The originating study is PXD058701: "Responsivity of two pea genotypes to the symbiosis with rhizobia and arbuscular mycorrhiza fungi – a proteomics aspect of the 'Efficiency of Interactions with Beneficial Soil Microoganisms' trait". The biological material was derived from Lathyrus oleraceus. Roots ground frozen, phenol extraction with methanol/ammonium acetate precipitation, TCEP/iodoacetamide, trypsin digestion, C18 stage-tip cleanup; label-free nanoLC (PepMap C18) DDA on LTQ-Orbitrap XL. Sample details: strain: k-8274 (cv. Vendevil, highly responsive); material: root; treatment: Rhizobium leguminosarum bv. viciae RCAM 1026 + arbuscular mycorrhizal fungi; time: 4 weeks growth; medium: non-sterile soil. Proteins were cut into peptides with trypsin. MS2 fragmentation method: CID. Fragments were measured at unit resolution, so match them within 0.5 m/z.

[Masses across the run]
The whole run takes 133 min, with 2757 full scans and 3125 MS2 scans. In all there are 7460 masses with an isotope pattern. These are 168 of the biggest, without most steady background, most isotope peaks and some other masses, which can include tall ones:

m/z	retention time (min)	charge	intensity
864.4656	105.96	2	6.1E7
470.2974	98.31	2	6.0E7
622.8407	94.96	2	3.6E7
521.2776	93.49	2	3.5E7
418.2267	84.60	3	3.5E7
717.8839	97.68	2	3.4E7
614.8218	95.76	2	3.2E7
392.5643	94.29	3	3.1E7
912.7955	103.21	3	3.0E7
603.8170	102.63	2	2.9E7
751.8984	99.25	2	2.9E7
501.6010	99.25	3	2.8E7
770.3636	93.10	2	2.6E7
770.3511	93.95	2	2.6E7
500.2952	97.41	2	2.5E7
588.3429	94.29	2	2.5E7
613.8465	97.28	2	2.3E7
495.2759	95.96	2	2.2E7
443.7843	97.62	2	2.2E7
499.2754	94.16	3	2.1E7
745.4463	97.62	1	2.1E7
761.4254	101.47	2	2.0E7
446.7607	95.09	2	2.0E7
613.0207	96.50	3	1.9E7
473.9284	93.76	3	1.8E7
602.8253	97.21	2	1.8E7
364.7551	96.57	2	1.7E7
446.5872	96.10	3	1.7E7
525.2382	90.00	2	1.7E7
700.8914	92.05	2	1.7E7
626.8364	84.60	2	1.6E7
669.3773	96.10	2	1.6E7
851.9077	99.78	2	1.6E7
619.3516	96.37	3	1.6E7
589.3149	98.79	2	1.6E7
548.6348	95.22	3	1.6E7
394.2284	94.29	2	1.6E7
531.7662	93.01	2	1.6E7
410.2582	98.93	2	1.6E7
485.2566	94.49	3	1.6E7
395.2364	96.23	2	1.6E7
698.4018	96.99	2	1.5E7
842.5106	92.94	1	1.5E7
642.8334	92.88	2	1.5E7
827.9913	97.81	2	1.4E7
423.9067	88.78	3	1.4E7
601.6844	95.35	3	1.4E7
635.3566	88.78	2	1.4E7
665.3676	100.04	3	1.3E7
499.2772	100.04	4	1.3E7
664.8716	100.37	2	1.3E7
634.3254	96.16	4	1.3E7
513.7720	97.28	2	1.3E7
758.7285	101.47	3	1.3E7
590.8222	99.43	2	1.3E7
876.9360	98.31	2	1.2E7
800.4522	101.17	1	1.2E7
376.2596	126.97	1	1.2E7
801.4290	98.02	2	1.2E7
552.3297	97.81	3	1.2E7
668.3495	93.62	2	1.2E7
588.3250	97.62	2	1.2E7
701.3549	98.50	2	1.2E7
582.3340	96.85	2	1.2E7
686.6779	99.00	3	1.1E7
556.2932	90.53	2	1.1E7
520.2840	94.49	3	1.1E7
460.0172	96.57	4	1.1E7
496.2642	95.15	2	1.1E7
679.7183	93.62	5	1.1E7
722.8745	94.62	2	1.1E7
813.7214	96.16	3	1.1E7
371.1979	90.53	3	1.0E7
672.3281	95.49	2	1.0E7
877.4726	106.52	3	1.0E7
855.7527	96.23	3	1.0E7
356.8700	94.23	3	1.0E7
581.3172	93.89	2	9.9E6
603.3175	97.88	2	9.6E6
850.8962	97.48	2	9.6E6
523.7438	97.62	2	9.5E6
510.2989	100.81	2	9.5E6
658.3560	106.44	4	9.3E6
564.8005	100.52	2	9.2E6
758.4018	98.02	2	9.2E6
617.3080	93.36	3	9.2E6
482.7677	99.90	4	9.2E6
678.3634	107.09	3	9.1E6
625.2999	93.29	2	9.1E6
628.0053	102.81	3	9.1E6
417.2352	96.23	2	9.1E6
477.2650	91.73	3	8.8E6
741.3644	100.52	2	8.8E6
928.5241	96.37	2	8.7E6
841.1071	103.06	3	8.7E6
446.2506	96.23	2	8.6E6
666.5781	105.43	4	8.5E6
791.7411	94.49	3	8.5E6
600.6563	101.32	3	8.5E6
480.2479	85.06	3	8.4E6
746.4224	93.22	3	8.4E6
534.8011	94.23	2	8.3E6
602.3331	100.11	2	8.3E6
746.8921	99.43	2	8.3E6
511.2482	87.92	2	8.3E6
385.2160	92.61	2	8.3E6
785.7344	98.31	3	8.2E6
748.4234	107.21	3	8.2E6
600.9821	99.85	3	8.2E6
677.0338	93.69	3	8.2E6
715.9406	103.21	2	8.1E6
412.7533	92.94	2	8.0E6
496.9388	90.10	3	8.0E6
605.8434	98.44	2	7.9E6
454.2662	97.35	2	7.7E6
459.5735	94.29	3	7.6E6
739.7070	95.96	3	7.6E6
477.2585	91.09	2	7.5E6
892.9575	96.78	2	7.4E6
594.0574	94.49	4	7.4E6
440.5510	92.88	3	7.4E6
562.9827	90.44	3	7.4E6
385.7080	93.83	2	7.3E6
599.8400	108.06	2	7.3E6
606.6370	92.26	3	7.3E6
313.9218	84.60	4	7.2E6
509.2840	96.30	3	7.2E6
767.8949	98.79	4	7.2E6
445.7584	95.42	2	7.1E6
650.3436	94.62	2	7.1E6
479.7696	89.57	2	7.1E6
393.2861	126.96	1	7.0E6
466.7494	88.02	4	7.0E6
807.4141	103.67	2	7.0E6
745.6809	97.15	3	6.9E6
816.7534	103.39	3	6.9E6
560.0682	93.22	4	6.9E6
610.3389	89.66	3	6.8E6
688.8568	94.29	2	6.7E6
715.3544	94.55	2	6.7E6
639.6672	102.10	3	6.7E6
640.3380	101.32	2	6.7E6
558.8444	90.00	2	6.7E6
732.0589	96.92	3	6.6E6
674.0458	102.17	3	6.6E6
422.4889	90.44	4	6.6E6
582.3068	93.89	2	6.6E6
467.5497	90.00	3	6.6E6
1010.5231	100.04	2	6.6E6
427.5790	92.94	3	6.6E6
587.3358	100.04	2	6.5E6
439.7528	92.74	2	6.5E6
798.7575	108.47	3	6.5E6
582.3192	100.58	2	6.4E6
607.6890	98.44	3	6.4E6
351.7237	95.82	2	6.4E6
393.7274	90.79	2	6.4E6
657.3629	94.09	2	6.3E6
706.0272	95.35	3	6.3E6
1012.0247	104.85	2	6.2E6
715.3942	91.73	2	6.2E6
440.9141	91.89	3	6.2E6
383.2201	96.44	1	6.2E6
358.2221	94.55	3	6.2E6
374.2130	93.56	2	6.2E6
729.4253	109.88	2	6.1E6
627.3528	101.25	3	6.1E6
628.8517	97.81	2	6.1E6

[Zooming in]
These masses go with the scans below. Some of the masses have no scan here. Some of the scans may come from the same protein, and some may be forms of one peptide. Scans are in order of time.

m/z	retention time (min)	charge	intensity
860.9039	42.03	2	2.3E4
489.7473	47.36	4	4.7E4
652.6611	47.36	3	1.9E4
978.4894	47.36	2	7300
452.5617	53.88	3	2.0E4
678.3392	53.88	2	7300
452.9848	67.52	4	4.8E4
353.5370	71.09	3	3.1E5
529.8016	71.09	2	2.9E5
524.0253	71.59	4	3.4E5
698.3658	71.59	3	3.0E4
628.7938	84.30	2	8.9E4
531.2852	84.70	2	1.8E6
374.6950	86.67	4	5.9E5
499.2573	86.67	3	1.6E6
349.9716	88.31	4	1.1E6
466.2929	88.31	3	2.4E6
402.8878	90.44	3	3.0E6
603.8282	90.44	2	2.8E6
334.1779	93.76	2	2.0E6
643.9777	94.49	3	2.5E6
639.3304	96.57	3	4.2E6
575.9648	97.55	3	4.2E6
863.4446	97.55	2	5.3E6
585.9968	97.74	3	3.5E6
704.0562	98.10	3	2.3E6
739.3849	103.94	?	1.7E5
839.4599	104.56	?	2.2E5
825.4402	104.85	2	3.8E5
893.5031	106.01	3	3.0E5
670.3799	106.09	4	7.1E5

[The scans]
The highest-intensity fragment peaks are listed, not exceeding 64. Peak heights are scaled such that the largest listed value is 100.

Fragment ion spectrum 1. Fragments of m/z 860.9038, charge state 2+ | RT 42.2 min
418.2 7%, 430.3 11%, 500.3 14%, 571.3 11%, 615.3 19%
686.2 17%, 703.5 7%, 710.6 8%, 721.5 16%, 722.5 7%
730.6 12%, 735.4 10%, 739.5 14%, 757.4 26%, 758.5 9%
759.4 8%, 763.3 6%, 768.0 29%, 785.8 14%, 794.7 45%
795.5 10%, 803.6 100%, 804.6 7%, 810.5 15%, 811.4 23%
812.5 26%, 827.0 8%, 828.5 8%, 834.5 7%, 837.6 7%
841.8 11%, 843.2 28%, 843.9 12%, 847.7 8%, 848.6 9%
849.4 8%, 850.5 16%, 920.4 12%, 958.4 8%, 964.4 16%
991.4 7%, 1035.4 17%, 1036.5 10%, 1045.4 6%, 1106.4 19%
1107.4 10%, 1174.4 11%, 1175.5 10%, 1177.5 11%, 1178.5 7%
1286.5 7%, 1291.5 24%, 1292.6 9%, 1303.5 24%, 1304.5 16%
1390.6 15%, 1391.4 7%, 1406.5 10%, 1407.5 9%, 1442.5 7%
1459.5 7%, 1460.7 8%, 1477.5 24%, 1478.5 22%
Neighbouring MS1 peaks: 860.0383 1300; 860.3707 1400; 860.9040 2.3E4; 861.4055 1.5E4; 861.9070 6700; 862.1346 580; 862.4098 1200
Potential peptides: {"SVKDNAAANSSEESSKP": "99%"}
From: a variant or close relative of Uncharacterized protein (KIW84_012826, A0A9D5BIT8)
Assignments: y4 418.2, y7 763.3, y8 850.5, y9 964.4, y10 1035.4, y11 1106.4, y12 1177.5, y13 1291.5, y14 1406.5, y15++ 768.0, b4 430.3, b6 615.3, b7 686.2, b8 757.4, b10 958.4, b11 1045.4, b12 1174.4, b13 1303.5, b14 1390.6, b15 1477.5, b16++ 803.6, b13-NH3 1286.5, b15-H2O 1459.5, b15-NH3 1460.7, b16-H2O++ or b16-NH3++ 794.7, b8 13C 758.5, y10 13C 1036.5, y11 13C 1107.4, b12 13C 1175.5, y12 13C 1178.5, y13 13C 1292.6, b13 13C 1304.5, b14 13C 1391.4, y14 13C 1407.5, b15 13C 1478.5

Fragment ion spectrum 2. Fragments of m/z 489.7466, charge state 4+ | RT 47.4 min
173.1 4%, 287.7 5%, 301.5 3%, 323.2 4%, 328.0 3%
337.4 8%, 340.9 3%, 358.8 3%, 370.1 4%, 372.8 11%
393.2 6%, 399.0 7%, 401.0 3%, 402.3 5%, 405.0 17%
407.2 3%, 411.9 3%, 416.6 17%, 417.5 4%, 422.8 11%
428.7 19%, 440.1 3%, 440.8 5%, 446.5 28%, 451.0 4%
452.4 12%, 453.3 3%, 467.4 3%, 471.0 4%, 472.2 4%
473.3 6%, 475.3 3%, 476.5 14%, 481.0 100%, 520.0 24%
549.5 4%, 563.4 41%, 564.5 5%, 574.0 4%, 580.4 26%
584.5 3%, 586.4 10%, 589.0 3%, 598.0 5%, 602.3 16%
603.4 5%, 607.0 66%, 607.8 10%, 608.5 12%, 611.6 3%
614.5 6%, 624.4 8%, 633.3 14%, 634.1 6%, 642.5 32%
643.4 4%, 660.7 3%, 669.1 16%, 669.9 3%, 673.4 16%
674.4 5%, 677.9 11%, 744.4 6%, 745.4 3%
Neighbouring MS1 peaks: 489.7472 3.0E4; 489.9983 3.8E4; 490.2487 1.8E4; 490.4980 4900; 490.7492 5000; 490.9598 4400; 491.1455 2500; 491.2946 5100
Potential peptides: {"SIKDSAAASSSEEHSKPKP": "99%"}
From: Uncharacterized protein (KIW84_012826, A0A9D5BIT8)
Assignments: y9++ 520.0, y10++ 563.4, y11++ 607.0, y11+++ 405.0, y12++ 642.5, y12+++ 428.7, y13++ 677.9, b6 602.3, b7 673.4, b8++ 372.8, b9++ 416.6, y12-H2O++ 633.3, a2 173.1, y13+++ or y4-NH3 452.4, b6 13C 603.4, b7 13C 674.4

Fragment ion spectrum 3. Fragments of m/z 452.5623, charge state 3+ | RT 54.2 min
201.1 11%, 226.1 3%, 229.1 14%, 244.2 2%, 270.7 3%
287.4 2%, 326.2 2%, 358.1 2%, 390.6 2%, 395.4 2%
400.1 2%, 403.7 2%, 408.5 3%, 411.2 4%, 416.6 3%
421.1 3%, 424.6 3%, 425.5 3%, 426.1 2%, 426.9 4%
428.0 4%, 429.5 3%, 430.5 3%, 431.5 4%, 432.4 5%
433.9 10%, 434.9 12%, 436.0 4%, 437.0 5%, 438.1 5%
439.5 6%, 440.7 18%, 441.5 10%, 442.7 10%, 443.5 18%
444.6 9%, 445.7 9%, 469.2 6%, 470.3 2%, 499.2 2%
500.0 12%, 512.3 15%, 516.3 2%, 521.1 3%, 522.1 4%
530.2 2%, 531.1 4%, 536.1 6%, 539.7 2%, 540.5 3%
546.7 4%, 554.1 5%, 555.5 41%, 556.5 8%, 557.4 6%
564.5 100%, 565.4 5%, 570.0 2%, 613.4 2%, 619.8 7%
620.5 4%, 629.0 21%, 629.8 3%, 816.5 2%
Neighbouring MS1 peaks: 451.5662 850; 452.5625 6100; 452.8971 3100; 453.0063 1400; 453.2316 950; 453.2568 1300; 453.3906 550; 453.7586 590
Potential peptides: {"VEEAEEEAPKPK": "99%"}
From: Elongation factor 1-gamma (KIW84_015908, A0A9D5BRZ7)
Assignments: y2 244.2, y4 469.2, y9++ 500.0, y10++ 564.5, y11++ 629.0, b2 229.1, b3 358.1, b7 816.5, y10-H2O++ 555.5, a2 201.1, y4 13C 470.3

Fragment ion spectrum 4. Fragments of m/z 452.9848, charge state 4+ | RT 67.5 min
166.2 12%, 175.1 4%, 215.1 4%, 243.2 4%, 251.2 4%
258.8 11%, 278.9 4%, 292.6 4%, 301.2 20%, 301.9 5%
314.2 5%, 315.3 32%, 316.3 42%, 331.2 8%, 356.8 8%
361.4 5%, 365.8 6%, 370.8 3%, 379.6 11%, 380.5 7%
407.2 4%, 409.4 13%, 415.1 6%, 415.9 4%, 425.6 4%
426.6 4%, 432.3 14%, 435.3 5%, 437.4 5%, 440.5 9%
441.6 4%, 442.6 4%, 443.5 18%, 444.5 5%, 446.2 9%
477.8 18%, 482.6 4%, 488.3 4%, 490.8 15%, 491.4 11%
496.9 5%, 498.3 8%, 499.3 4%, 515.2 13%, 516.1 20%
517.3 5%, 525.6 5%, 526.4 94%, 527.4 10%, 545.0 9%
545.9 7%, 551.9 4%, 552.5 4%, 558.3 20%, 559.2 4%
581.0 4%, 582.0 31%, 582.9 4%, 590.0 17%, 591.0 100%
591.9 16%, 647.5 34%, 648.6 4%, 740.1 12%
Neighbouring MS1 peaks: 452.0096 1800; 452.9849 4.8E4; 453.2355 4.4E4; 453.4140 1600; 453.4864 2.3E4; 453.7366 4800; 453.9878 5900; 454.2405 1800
Potential peptides: {"HKIHIEAYGEGNERR": "99%"}
From: Glutamine synthetase (KIW84_014983, A0A9D5BP31)
Assignments: y1 175.1, y2 331.2, y2++ 166.2, y5++ 316.3, y7++ 409.4, y8++ 490.8, y9++ 526.4, y10++ 591.0, y11++ 647.5, y11+++ 432.3, y12+++ 477.8, y14+++ 558.3, b4++ 258.8, b5++ 315.3, b6++ 379.6, b8++ 496.9, b10++ 590.0, b13++ 740.1, b4-H2O 498.3, b4 or b9-H2O++ 516.1

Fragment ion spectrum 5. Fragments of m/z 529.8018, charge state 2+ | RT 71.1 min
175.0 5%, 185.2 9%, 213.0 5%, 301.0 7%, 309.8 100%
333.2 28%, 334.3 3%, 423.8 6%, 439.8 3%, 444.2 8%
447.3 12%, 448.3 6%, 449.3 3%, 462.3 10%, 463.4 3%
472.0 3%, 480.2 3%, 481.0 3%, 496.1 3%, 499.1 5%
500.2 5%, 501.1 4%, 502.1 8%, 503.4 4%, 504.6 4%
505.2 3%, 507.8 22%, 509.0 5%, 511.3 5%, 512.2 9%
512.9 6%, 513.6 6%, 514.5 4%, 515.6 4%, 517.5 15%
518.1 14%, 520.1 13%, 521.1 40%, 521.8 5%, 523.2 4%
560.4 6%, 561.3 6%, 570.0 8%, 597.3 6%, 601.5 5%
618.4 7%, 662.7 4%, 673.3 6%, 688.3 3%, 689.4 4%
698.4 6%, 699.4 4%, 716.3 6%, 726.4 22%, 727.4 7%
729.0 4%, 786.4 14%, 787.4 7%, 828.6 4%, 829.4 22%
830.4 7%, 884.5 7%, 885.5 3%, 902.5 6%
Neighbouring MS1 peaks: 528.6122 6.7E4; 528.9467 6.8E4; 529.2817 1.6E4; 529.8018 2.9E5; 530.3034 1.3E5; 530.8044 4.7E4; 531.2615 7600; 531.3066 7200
Potential peptides: {"VILDRETGR": "98%"}
From: RRM domain-containing protein (KIW84_050180, A0A9D5AC37)
Assignments: y1 175.0, y3 333.2, y4 462.3, y5 618.4, y5++ 309.8, b5 597.3, b6 726.4, b8 884.5, y4-H2O 444.2, y6-NH3 716.3, y7-NH3 829.4, a2 185.2, a6 698.4, parent-H2O++ 521.1, y4 13C 463.4, b6 13C 727.4, y7-NH3 13C 830.4, b8 13C 885.5

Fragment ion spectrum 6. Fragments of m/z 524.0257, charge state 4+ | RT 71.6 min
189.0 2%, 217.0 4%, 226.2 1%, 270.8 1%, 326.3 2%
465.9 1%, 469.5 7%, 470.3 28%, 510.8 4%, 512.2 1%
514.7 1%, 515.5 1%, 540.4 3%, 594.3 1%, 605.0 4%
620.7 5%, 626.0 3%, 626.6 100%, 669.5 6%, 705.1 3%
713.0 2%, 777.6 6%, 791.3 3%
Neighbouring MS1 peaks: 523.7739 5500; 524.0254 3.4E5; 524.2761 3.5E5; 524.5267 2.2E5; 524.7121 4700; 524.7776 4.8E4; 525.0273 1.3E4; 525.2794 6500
Potential peptides: {"SEPAKPKVEEAEEEAPKPK": "90%"}
From: Elongation factor 1-gamma (KIW84_015908, A0A9D5BRZ7)
Assignments: y4 469.5, y5 540.4, y14++ 791.3, y17+++ 626.6, b2 217.0, b13++ 713.0, b14++ 777.6

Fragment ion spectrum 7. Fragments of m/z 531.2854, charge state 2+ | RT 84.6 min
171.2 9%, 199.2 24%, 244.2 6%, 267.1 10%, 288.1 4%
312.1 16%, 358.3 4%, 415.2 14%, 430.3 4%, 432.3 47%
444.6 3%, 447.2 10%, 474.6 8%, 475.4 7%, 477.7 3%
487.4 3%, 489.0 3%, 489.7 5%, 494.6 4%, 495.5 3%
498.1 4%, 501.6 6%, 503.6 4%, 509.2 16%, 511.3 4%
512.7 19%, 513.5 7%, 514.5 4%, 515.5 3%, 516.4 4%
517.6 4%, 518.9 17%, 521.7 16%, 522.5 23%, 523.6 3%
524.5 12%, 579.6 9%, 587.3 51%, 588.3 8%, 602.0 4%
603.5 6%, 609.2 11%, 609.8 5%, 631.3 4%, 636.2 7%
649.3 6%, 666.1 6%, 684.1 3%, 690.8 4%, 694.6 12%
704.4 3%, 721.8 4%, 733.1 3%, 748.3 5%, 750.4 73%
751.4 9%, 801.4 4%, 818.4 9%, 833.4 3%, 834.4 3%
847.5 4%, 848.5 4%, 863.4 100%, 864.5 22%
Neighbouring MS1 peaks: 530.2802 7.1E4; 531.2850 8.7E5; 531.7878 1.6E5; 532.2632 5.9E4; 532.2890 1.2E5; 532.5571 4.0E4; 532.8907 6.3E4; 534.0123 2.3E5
Potential peptides: {"VVIYGDGNPK": "95%"}
From: Variant 3, Phenylcoumaran benzylic ether reductase Betv6 (KIW84_050533, A0A9D5A9G6)
Assignments: y2 244.2, y3 358.3, y4 415.2, y6 587.3, y7 750.4, y8 863.4, y8++ 432.3, b2 199.2, b3 312.1, b7 704.4, b8 818.4, b8-NH3 801.4, a2 171.2, parent-H2O++ 522.5, y6 13C 588.3, y7 13C 751.4, y8 13C 864.5

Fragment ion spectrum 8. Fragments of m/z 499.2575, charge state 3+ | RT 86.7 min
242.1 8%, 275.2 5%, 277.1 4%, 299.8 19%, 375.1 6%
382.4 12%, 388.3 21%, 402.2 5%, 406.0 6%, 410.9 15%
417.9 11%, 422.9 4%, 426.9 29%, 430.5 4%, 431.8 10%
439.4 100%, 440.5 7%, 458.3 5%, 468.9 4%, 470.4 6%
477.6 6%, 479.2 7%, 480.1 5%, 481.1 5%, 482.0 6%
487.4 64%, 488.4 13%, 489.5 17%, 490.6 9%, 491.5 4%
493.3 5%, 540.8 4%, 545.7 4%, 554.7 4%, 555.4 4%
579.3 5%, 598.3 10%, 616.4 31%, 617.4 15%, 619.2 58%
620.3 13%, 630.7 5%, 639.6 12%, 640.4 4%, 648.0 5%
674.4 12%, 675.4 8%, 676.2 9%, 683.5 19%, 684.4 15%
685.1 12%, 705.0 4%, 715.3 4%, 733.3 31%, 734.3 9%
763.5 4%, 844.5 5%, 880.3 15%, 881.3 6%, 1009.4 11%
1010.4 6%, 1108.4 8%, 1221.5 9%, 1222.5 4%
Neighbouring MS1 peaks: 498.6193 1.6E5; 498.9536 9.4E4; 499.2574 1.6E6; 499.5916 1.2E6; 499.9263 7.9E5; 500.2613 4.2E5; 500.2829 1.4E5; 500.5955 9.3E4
Potential peptides: {"SMREDGGFEVIKK": "99%"}
From: Glutamine synthetase (KIW84_014983, A0A9D5BP31)
Assignments: y2 275.2, y3 388.3, y4 487.4, y5 616.4, y6 763.5, y6++ 382.4, y7++ 410.9, y8++ 439.4, y11++ 639.6, y11+++ 426.9, y12++ 705.0, b3 375.1, b5 619.2, b6 676.2, b7 733.3, b8 880.3, b9 1009.4, b10 1108.4, b10++ 554.7, b11 1221.5, y5-H2O 598.3, b7-H2O 715.3, b8-H2O++ 431.8, b10-H2O++ 545.7, y4 13C 488.4, y5 13C 617.4, b5 13C 620.3, b7 13C 734.3, b8 13C 881.3, b9 13C 1010.4, b11 13C 1222.5

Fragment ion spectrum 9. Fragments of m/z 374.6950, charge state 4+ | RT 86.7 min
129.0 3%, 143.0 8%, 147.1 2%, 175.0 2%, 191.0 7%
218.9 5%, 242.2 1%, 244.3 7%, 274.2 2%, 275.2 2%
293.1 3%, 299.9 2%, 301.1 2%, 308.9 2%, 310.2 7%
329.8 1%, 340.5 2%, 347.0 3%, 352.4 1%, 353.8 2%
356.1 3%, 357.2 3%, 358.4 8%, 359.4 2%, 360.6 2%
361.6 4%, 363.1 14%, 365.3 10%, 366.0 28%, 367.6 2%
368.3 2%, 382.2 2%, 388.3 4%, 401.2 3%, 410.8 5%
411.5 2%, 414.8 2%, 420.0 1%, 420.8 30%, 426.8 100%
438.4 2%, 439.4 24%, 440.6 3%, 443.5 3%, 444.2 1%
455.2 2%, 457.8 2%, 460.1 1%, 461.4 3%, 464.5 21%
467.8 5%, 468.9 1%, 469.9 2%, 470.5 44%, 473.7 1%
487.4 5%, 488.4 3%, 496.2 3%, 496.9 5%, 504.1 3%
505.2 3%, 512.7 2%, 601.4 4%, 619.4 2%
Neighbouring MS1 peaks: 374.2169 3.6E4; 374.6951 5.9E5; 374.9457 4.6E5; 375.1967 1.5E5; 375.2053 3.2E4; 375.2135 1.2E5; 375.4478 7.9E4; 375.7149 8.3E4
The same neutral mass as scan 8, in a different charge state and at about the same time. The peaks in common include scan 8's b5, y3, y4, y6++, y7++, y8++ and y11+++.
Potential peptides: {"SMREDGGFEVIKK": "99%"}
From: Glutamine synthetase (KIW84_014983, A0A9D5BP31)
Assignments: y3 388.3, y4 487.4, y6++ 382.2, y7++ 410.8, y8++ 439.4, y11+++ 426.8, y12+++ 470.5, b2 218.9, b4 504.1, b5 619.4, y11-H2O+++ 420.8, y12-H2O+++ 464.5

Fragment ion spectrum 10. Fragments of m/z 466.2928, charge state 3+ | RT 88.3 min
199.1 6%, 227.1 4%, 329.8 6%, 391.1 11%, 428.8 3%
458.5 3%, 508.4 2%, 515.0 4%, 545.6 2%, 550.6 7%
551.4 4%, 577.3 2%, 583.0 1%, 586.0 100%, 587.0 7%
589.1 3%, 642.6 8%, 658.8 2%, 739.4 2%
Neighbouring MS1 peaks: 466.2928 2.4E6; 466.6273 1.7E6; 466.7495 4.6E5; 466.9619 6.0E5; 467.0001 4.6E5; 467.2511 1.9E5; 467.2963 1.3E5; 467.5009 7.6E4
Potential peptides: {"IIAAIKEAGNIKR": "70%", "LIAAIKEAGNIKR": "30%"}
Mass alone cannot separate the I and L versions.
From: Variant 3, Phenylcoumaran benzylic ether reductase Betv6 (KIW84_050533, A0A9D5A9G6)
Assignments, assuming the first: y6++ 329.8, y8++ 458.5, y9++ 515.0, y10++ 550.6, y11++ 586.0, y11+++ 391.1, y12++ 642.6, y12+++ 428.8, b2 227.1, b7 739.4, a2 199.1

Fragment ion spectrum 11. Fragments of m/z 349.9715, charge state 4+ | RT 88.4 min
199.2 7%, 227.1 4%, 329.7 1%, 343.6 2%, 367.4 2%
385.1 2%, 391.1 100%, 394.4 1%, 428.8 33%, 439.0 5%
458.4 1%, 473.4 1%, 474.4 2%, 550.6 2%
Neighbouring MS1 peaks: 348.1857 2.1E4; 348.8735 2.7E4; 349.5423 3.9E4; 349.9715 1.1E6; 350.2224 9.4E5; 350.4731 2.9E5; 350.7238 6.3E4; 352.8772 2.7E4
Potential peptides: {"IIAAIKEAGNIKR": "70%", "LIAAIKEAGNIKR": "30%"}
Mass alone cannot separate the I and L versions.
From: Variant 3, Phenylcoumaran benzylic ether reductase Betv6 (KIW84_050533, A0A9D5A9G6)
Assignments, assuming the first: y11+++ 391.1, y12+++ 428.8, b2 227.1, a2 199.2

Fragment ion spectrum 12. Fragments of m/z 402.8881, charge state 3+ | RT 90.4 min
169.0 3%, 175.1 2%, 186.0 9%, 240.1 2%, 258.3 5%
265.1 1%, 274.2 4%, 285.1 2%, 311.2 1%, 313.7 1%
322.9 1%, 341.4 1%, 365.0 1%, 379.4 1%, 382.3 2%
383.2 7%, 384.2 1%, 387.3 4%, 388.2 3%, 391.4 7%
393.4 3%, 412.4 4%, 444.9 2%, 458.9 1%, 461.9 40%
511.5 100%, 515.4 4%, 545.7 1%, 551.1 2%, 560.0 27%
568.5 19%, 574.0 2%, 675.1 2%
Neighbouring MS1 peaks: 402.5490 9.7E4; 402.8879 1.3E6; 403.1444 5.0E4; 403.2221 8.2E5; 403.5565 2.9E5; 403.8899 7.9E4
Potential peptides: {"ANVDYEKIVR": "99%"}
From: S-adenosylmethionine synthase 1 (SAMS1, P49612) (or a close relative)
Assignments: y2 274.2, y3 387.3, y4 515.4, y4++ 258.3, y7++ 461.9, y8++ 511.5, y9++ 568.5, b2 186.0, b3 285.1, y9-NH3++ 560.0, b2-NH3 169.0, b4-NH3 383.2, b4-NH3 13C 384.2

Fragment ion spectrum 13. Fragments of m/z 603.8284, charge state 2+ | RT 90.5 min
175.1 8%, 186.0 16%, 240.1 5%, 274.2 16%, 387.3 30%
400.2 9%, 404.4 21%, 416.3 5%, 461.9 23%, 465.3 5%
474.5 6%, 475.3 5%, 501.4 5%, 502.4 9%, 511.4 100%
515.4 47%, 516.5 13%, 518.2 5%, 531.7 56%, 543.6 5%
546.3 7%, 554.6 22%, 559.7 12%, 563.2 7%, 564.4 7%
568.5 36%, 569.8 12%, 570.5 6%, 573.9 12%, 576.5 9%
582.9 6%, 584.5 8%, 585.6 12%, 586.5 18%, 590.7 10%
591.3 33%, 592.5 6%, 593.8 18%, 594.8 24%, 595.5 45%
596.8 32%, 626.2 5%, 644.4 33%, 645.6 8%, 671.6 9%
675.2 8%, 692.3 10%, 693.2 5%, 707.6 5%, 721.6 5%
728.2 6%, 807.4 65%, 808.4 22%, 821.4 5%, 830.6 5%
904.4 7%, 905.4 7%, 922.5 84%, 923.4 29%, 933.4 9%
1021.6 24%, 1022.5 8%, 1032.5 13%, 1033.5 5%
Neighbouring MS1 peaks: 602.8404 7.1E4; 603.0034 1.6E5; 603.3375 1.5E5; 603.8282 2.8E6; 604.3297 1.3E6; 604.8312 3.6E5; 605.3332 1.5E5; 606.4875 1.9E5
The same neutral mass as scan 12, at another charge and at about the same time. Shared peaks include that scan's b2, y2, y3, y4, y7++, y8++ and y9++.
Potential peptides: {"ANVDYEKIVR": "99%"}
From: S-adenosylmethionine synthase 1 (SAMS1, P49612) (or a close relative)
Assignments: y1 175.1, y2 274.2, y3 387.3, y4 515.4, y5 644.4, y6 807.4, y6++ 404.4, y7 922.5, y7++ 461.9, y8 1021.6, y8++ 511.4, y9++ 568.5, b2 186.0, b4 400.2, b5 563.2, b6 692.3, b8 933.4, b9 1032.5, y7-H2O 904.4, y8-H2O++ 502.4, b5-NH3 546.3, b6-NH3 675.2, parent-H2O++ 594.8, y4 13C 516.5, y5 13C 645.6, b6 13C 693.2, y6 13C 808.4, y7 13C 923.4, y8 13C 1022.5, b9 13C 1033.5

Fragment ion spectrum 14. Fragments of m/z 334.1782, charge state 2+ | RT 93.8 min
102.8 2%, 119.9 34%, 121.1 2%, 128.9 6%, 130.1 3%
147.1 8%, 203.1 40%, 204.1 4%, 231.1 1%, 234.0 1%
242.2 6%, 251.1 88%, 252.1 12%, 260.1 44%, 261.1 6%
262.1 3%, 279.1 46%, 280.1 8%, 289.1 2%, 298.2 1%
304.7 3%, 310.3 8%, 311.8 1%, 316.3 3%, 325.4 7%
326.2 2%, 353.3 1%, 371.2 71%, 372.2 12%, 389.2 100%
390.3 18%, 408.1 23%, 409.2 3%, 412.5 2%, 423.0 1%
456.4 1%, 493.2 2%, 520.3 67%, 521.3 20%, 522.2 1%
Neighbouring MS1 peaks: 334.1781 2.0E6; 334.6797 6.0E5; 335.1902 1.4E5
Potential peptides: unassigned

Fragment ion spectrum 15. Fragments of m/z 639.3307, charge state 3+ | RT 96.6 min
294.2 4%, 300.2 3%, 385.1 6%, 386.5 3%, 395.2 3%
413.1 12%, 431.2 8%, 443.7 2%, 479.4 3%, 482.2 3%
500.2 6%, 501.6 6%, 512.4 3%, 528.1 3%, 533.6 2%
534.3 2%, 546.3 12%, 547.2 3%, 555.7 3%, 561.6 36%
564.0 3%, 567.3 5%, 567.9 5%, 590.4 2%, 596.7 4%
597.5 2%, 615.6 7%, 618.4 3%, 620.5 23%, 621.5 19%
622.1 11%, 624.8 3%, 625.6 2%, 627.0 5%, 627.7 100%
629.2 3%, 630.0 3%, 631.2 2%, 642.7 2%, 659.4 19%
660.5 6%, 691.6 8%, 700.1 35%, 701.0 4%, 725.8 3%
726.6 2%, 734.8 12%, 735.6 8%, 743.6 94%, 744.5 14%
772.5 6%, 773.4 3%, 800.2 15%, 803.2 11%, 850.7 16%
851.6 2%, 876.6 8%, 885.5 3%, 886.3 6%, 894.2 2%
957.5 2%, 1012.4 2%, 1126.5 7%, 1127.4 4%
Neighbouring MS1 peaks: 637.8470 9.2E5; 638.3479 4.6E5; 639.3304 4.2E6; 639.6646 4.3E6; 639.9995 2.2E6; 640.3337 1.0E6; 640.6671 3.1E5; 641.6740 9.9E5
Potential peptides: {"ESTLSDPTKANLLDHFK": "99%"}
From: Variant 3, Phenylcoumaran benzylic ether reductase Betv6 (KIW84_050533, A0A9D5A9G6)
Assignments: y2 294.2, y4 546.3, y5 659.4, y6 772.5, y8 957.5, y8++ 479.4, y12++ 700.1, y14++ 800.2, y15++ 850.7, b5-H2O 500.2, b12-H2O++ 620.5, b15-H2O++ 803.2, b16-H2O++ 876.6, b4-H2O or y3-H2O 413.1, y13++ or b14++ 743.6, y4 13C 547.2, y5 13C 660.5, y6 13C 773.4

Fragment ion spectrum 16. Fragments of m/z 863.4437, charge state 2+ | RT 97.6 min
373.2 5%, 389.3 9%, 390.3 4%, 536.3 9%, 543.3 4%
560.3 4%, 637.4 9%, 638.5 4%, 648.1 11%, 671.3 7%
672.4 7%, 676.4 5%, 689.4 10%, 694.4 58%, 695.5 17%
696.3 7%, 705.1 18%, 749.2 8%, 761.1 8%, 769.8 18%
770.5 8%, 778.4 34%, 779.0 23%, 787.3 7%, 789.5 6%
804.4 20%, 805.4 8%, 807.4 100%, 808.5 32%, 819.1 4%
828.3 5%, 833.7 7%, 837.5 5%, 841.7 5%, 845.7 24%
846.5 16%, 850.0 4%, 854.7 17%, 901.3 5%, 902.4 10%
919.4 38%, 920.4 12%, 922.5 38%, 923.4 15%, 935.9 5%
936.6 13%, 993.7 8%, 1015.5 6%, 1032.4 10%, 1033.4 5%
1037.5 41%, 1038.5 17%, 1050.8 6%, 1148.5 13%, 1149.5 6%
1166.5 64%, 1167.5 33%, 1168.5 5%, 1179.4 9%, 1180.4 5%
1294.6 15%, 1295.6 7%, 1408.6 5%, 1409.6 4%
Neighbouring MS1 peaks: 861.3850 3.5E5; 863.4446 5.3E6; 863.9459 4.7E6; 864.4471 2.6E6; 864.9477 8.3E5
Potential peptides: {"AVFNKEDDIGTFTIR": "99%"}
From: Variant 3, Phenylcoumaran benzylic ether reductase Betv6 (KIW84_050533, A0A9D5A9G6)
Assignments: y3 389.3, y4 536.3, y5 637.4, y6 694.4, y7 807.4, y8 922.5, y9 1037.5, y10 1166.5, y11 1294.6, y11++ 648.1, y12 1408.6, y12++ 705.1, y13++ 778.4, b5 560.3, b6 689.4, b7 804.4, b8 919.4, b9 1032.4, y6-H2O 676.4, y7-H2O 789.5, y10-H2O 1148.5, b5-NH3 543.3, b6-H2O 671.3, b6-NH3 672.4, b7-NH3 787.3, b8-H2O 901.3, b8-NH3 902.4, b9-NH3 1015.5, parent-H2O++ 854.7, y5 13C 638.5, y6 13C 695.5, b7 13C 805.4, y7 13C 808.5, b8 13C 920.4, y8 13C 923.4, b9 13C 1033.4, y9 13C 1038.5, y10 13C 1167.5, y11 13C 1295.6, y12 13C 1409.6

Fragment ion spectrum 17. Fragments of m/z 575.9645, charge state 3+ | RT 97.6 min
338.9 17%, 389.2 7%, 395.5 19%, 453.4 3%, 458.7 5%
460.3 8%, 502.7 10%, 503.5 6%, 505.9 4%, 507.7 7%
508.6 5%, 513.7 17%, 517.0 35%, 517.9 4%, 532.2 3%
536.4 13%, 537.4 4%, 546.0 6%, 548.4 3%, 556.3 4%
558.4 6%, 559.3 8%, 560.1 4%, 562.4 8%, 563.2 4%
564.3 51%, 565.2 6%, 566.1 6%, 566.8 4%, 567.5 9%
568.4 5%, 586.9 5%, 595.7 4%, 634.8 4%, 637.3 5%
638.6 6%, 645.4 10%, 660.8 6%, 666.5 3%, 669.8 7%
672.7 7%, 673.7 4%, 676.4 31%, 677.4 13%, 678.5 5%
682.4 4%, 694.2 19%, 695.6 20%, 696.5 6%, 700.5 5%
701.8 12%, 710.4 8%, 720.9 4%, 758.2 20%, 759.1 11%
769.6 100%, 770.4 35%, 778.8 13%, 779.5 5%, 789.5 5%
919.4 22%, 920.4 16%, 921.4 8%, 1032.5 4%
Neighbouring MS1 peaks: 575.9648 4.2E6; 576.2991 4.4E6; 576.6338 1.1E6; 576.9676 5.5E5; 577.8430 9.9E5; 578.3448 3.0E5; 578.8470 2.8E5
The same neutral mass as scan 16, at another charge and at about the same time. Recurring here: that scan's b8, b9, y3, y5, y6 and y13++.
Potential peptides: {"AVFNKEDDIGTFTIR": "98%"}
From: Variant 3, Phenylcoumaran benzylic ether reductase Betv6 (KIW84_050533, A0A9D5A9G6)
Assignments: y3 389.2, y5 637.3, y6 694.2, y13++ 778.8, b8 919.4, b8++ 460.3, b9 1032.5, b9++ 517.0, b11++ 595.7, y6-H2O 676.4, y4 or b10-H2O++ 536.4, y6-H2O 13C 677.4, b8 13C 920.4

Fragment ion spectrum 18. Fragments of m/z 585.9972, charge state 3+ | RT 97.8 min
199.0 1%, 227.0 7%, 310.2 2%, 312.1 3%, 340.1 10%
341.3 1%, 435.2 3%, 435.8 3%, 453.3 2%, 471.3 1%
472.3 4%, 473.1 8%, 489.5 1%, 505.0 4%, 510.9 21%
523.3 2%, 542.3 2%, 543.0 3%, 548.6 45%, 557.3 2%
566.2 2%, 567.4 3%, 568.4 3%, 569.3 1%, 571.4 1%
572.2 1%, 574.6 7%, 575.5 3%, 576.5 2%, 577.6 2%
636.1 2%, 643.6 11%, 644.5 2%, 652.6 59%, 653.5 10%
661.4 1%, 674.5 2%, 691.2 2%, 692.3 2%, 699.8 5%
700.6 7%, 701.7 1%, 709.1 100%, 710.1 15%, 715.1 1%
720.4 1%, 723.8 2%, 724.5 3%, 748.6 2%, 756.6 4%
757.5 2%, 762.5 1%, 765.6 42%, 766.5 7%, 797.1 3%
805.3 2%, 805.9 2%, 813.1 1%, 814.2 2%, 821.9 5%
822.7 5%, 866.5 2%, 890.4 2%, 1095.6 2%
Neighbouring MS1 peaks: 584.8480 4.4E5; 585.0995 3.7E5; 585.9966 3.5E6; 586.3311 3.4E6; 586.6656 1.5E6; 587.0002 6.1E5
Potential peptides: {"(+42.01)-ALILHATQTNKNVYK": "99%"}
From: Elongation factor 1-gamma (KIW84_015908, A0A9D5BRZ7)
Assignments: y2 310.2, y4 523.3, y7 866.5, y11++ 652.6, y12++ 709.1, y13++ 765.6, y13+++ 510.9, y14++ 821.9, b2 227.0, b3 340.1, b14++ 805.3, y12-H2O++ 699.8, a3 312.1, y9++ or y14+++ 548.6, y11-H2O++ or y11-NH3++ 643.6

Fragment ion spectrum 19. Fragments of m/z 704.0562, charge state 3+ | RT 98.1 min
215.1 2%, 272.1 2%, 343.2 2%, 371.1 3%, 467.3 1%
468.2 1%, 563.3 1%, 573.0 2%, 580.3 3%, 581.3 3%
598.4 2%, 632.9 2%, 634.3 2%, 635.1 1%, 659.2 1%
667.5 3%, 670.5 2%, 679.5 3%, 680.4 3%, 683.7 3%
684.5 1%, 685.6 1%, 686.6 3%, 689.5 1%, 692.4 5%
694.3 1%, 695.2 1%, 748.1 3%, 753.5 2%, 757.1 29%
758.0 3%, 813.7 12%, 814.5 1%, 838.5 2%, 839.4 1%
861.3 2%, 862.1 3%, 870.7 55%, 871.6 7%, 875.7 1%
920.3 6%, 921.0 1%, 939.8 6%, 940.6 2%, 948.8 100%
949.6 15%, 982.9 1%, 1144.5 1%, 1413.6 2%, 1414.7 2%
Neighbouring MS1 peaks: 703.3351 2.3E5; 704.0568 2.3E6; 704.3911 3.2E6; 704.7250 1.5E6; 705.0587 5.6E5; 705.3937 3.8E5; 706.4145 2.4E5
Potential peptides: {"TLGVNLVPGDLYDHEKLVK": "99%"}
From: Variant 3, Phenylcoumaran benzylic ether reductase Betv6 (KIW84_050533, A0A9D5A9G6)
Assignments: y6 753.5, y9 1144.5, y12 1413.6, y13++ 757.1, y14++ 813.7, y15++ 870.7, y16++ 920.3, y17++ 948.8, b2 215.1, b4 371.1, y15-H2O++ 861.3, b6-H2O 580.3, b6-NH3 581.3, b7-NH3 680.4, a4 343.2, y12 13C 1414.7

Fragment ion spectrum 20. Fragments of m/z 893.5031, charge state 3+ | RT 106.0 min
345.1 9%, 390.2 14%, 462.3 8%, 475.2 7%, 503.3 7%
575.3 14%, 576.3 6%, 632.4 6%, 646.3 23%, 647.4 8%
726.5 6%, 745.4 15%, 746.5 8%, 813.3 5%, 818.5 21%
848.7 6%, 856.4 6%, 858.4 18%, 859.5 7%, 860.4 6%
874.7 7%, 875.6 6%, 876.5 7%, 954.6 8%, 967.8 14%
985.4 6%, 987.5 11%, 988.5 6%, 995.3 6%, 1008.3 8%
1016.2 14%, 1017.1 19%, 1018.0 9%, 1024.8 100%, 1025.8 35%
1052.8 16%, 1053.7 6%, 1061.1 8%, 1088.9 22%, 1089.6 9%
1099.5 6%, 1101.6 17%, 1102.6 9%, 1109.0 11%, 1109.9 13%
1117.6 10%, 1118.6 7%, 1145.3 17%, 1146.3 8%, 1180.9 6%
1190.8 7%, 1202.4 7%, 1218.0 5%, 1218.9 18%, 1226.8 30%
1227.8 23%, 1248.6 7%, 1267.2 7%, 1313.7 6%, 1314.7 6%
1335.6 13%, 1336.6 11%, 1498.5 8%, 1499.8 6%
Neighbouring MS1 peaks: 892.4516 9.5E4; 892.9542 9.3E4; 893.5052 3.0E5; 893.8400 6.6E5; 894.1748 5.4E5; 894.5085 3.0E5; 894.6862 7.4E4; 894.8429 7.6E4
Potential peptides: {"ILYIKPPKNIYSFNELVALWEK": "99%"}
From: Variant 3, Phenylcoumaran benzylic ether reductase Betv6 (KIW84_050533, A0A9D5A9G6)
Assignments: y3 462.3, y4 575.3, y5 646.3, y6 745.4, y7 858.4, y8 987.5, y9 1101.6, y10 1248.6, y11 1335.6, y17++ 1024.8, y18++ 1088.9, y19++ 1145.3, y20++ 1226.8, y20+++ 818.5, b3 390.2, b4 503.3, b16++ 967.8, b17++ 1017.1, b18++ 1052.8, b19++ 1109.0, b20++ 1202.4, b21++ 1267.2, y4 13C 576.3, y5 13C 647.4, y6 13C 746.5, y7 13C 859.5, y8 13C 988.5, y9 13C 1102.6, y11 13C 1336.6

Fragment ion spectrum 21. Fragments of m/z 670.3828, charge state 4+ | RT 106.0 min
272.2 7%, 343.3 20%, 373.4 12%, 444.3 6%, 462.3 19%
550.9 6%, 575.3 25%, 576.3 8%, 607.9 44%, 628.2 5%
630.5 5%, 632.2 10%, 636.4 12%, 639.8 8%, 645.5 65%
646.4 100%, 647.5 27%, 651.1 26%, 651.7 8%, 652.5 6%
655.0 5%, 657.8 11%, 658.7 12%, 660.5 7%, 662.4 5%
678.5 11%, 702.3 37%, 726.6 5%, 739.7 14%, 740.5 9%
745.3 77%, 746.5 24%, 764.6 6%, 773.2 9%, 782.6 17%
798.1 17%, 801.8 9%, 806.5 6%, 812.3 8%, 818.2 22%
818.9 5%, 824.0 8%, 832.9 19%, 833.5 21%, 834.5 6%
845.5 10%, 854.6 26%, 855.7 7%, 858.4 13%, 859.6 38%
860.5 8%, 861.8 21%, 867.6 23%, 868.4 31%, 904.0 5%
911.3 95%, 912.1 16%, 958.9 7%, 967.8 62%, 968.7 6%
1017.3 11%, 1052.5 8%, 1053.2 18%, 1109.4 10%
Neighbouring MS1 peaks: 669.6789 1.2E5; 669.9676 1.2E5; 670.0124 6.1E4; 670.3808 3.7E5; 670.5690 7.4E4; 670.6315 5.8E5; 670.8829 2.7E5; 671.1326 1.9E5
Same neutral mass as scan 20, at another charge and at about the same time. The peaks in common include that scan's b16++, b17++, b19++, y3, y4, y5, y6 and y7.
Potential peptides: {"ILYIKPPKNIYSFNELVALWEK": "99%"}
From: Variant 3, Phenylcoumaran benzylic ether reductase Betv6 (KIW84_050533, A0A9D5A9G6)
Assignments: y3 462.3, y4 575.3, y5 646.4, y6 745.3, y6++ 373.4, y7 858.4, y13++ 806.5, b15++ 911.3, b15+++ 607.9, b16++ 967.8, b16+++ 645.5, b17++ 1017.3, b17+++ 678.5, b18+++ 702.3, b19++ 1109.4, y3-H2O 444.3, y14-H2O++ 854.6, y4 13C 576.3, y5 13C 647.5, y6 13C 746.5

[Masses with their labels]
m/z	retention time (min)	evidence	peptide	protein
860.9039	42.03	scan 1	SVKDNAAANSSEESSKP	a variant or close relative of Uncharacterized protein (A0A9D5BIT8)
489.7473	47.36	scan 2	SIKDSAAASSSEEHSKPKP	Uncharacterized protein (A0A9D5BIT8)
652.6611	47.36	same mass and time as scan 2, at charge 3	SIKDSAAASSSEEHSKPKP	Uncharacterized protein (A0A9D5BIT8)
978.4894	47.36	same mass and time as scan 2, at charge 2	SIKDSAAASSSEEHSKPKP	Uncharacterized protein (A0A9D5BIT8)
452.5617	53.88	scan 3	VEEAEEEAPKPK	Elongation factor 1-gamma (A0A9D5BRZ7)
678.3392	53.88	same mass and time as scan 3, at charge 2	VEEAEEEAPKPK	Elongation factor 1-gamma (A0A9D5BRZ7)
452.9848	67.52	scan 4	HKIHIEAYGEGNERR	Glutamine synthetase (A0A9D5BP31)
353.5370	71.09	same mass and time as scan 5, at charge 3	VILDRETGR	RRM domain-containing protein (A0A9D5AC37)
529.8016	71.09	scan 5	VILDRETGR	RRM domain-containing protein (A0A9D5AC37)
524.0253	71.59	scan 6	SEPAKPKVEEAEEEAPKPK	Elongation factor 1-gamma (A0A9D5BRZ7)
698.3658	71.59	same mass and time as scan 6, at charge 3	SEPAKPKVEEAEEEAPKPK	Elongation factor 1-gamma (A0A9D5BRZ7)
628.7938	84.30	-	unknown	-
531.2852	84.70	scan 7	VVIYGDGNPK	Variant 3, Phenylcoumaran benzylic ether reductase Betv6 (A0A9D5A9G6)
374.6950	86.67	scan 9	SMREDGGFEVIKK	Glutamine synthetase (A0A9D5BP31)
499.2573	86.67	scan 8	SMREDGGFEVIKK	Glutamine synthetase (A0A9D5BP31)
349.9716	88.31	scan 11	IIAAIKEAGNIKR (I or L uncertain)	Variant 3, Phenylcoumaran benzylic ether reductase Betv6 (A0A9D5A9G6)
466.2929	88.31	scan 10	IIAAIKEAGNIKR (I or L uncertain)	Variant 3, Phenylcoumaran benzylic ether reductase Betv6 (A0A9D5A9G6)
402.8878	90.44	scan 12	ANVDYEKIVR	SAMS1 (or a close relative)
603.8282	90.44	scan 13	ANVDYEKIVR	SAMS1 (or a close relative)
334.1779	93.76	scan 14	unknown	-
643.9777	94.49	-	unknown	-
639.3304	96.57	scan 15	ESTLSDPTKANLLDHFK	Variant 3, Phenylcoumaran benzylic ether reductase Betv6 (A0A9D5A9G6)
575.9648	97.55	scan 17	AVFNKEDDIGTFTIR	Variant 3, Phenylcoumaran benzylic ether reductase Betv6 (A0A9D5A9G6)
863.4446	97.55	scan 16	AVFNKEDDIGTFTIR	Variant 3, Phenylcoumaran benzylic ether reductase Betv6 (A0A9D5A9G6)
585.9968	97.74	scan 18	(+42.01)-ALILHATQTNKNVYK	Elongation factor 1-gamma (A0A9D5BRZ7)
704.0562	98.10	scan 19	TLGVNLVPGDLYDHEKLVK	Variant 3, Phenylcoumaran benzylic ether reductase Betv6 (A0A9D5A9G6)
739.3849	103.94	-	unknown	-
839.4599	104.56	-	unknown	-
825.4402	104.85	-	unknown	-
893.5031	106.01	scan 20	ILYIKPPKNIYSFNELVALWEK	Variant 3, Phenylcoumaran benzylic ether reductase Betv6 (A0A9D5A9G6)
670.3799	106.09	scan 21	ILYIKPPKNIYSFNELVALWEK	Variant 3, Phenylcoumaran benzylic ether reductase Betv6 (A0A9D5A9G6)

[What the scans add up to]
- Scans 1 and 2: 2 peptides of Uncharacterized protein (KIW84_012826, A0A9D5BIT8) or of its close relatives.
- Scans 3, 6 and 18: 3 peptides of Elongation factor 1-gamma (KIW84_015908, A0A9D5BRZ7). These scans cover residues 2-16 and 237-255 of its 416 residues.
- Scans 4, 8 and 9: 2 peptides of Glutamine synthetase (KIW84_014983, A0A9D5BP31). These scans cover residues 314-326 and 335-349 of its 430 residues.
- Scans 7, 10, 11, 15, 16, 17, 19, 20 and 21: 6 peptides of Variant 3, Phenylcoumaran benzylic ether reductase Betv6 (KIW84_050533, A0A9D5A9G6). These scans cover residues 37-72, 95-107, 178-202 and 213-234 of its 310 residues.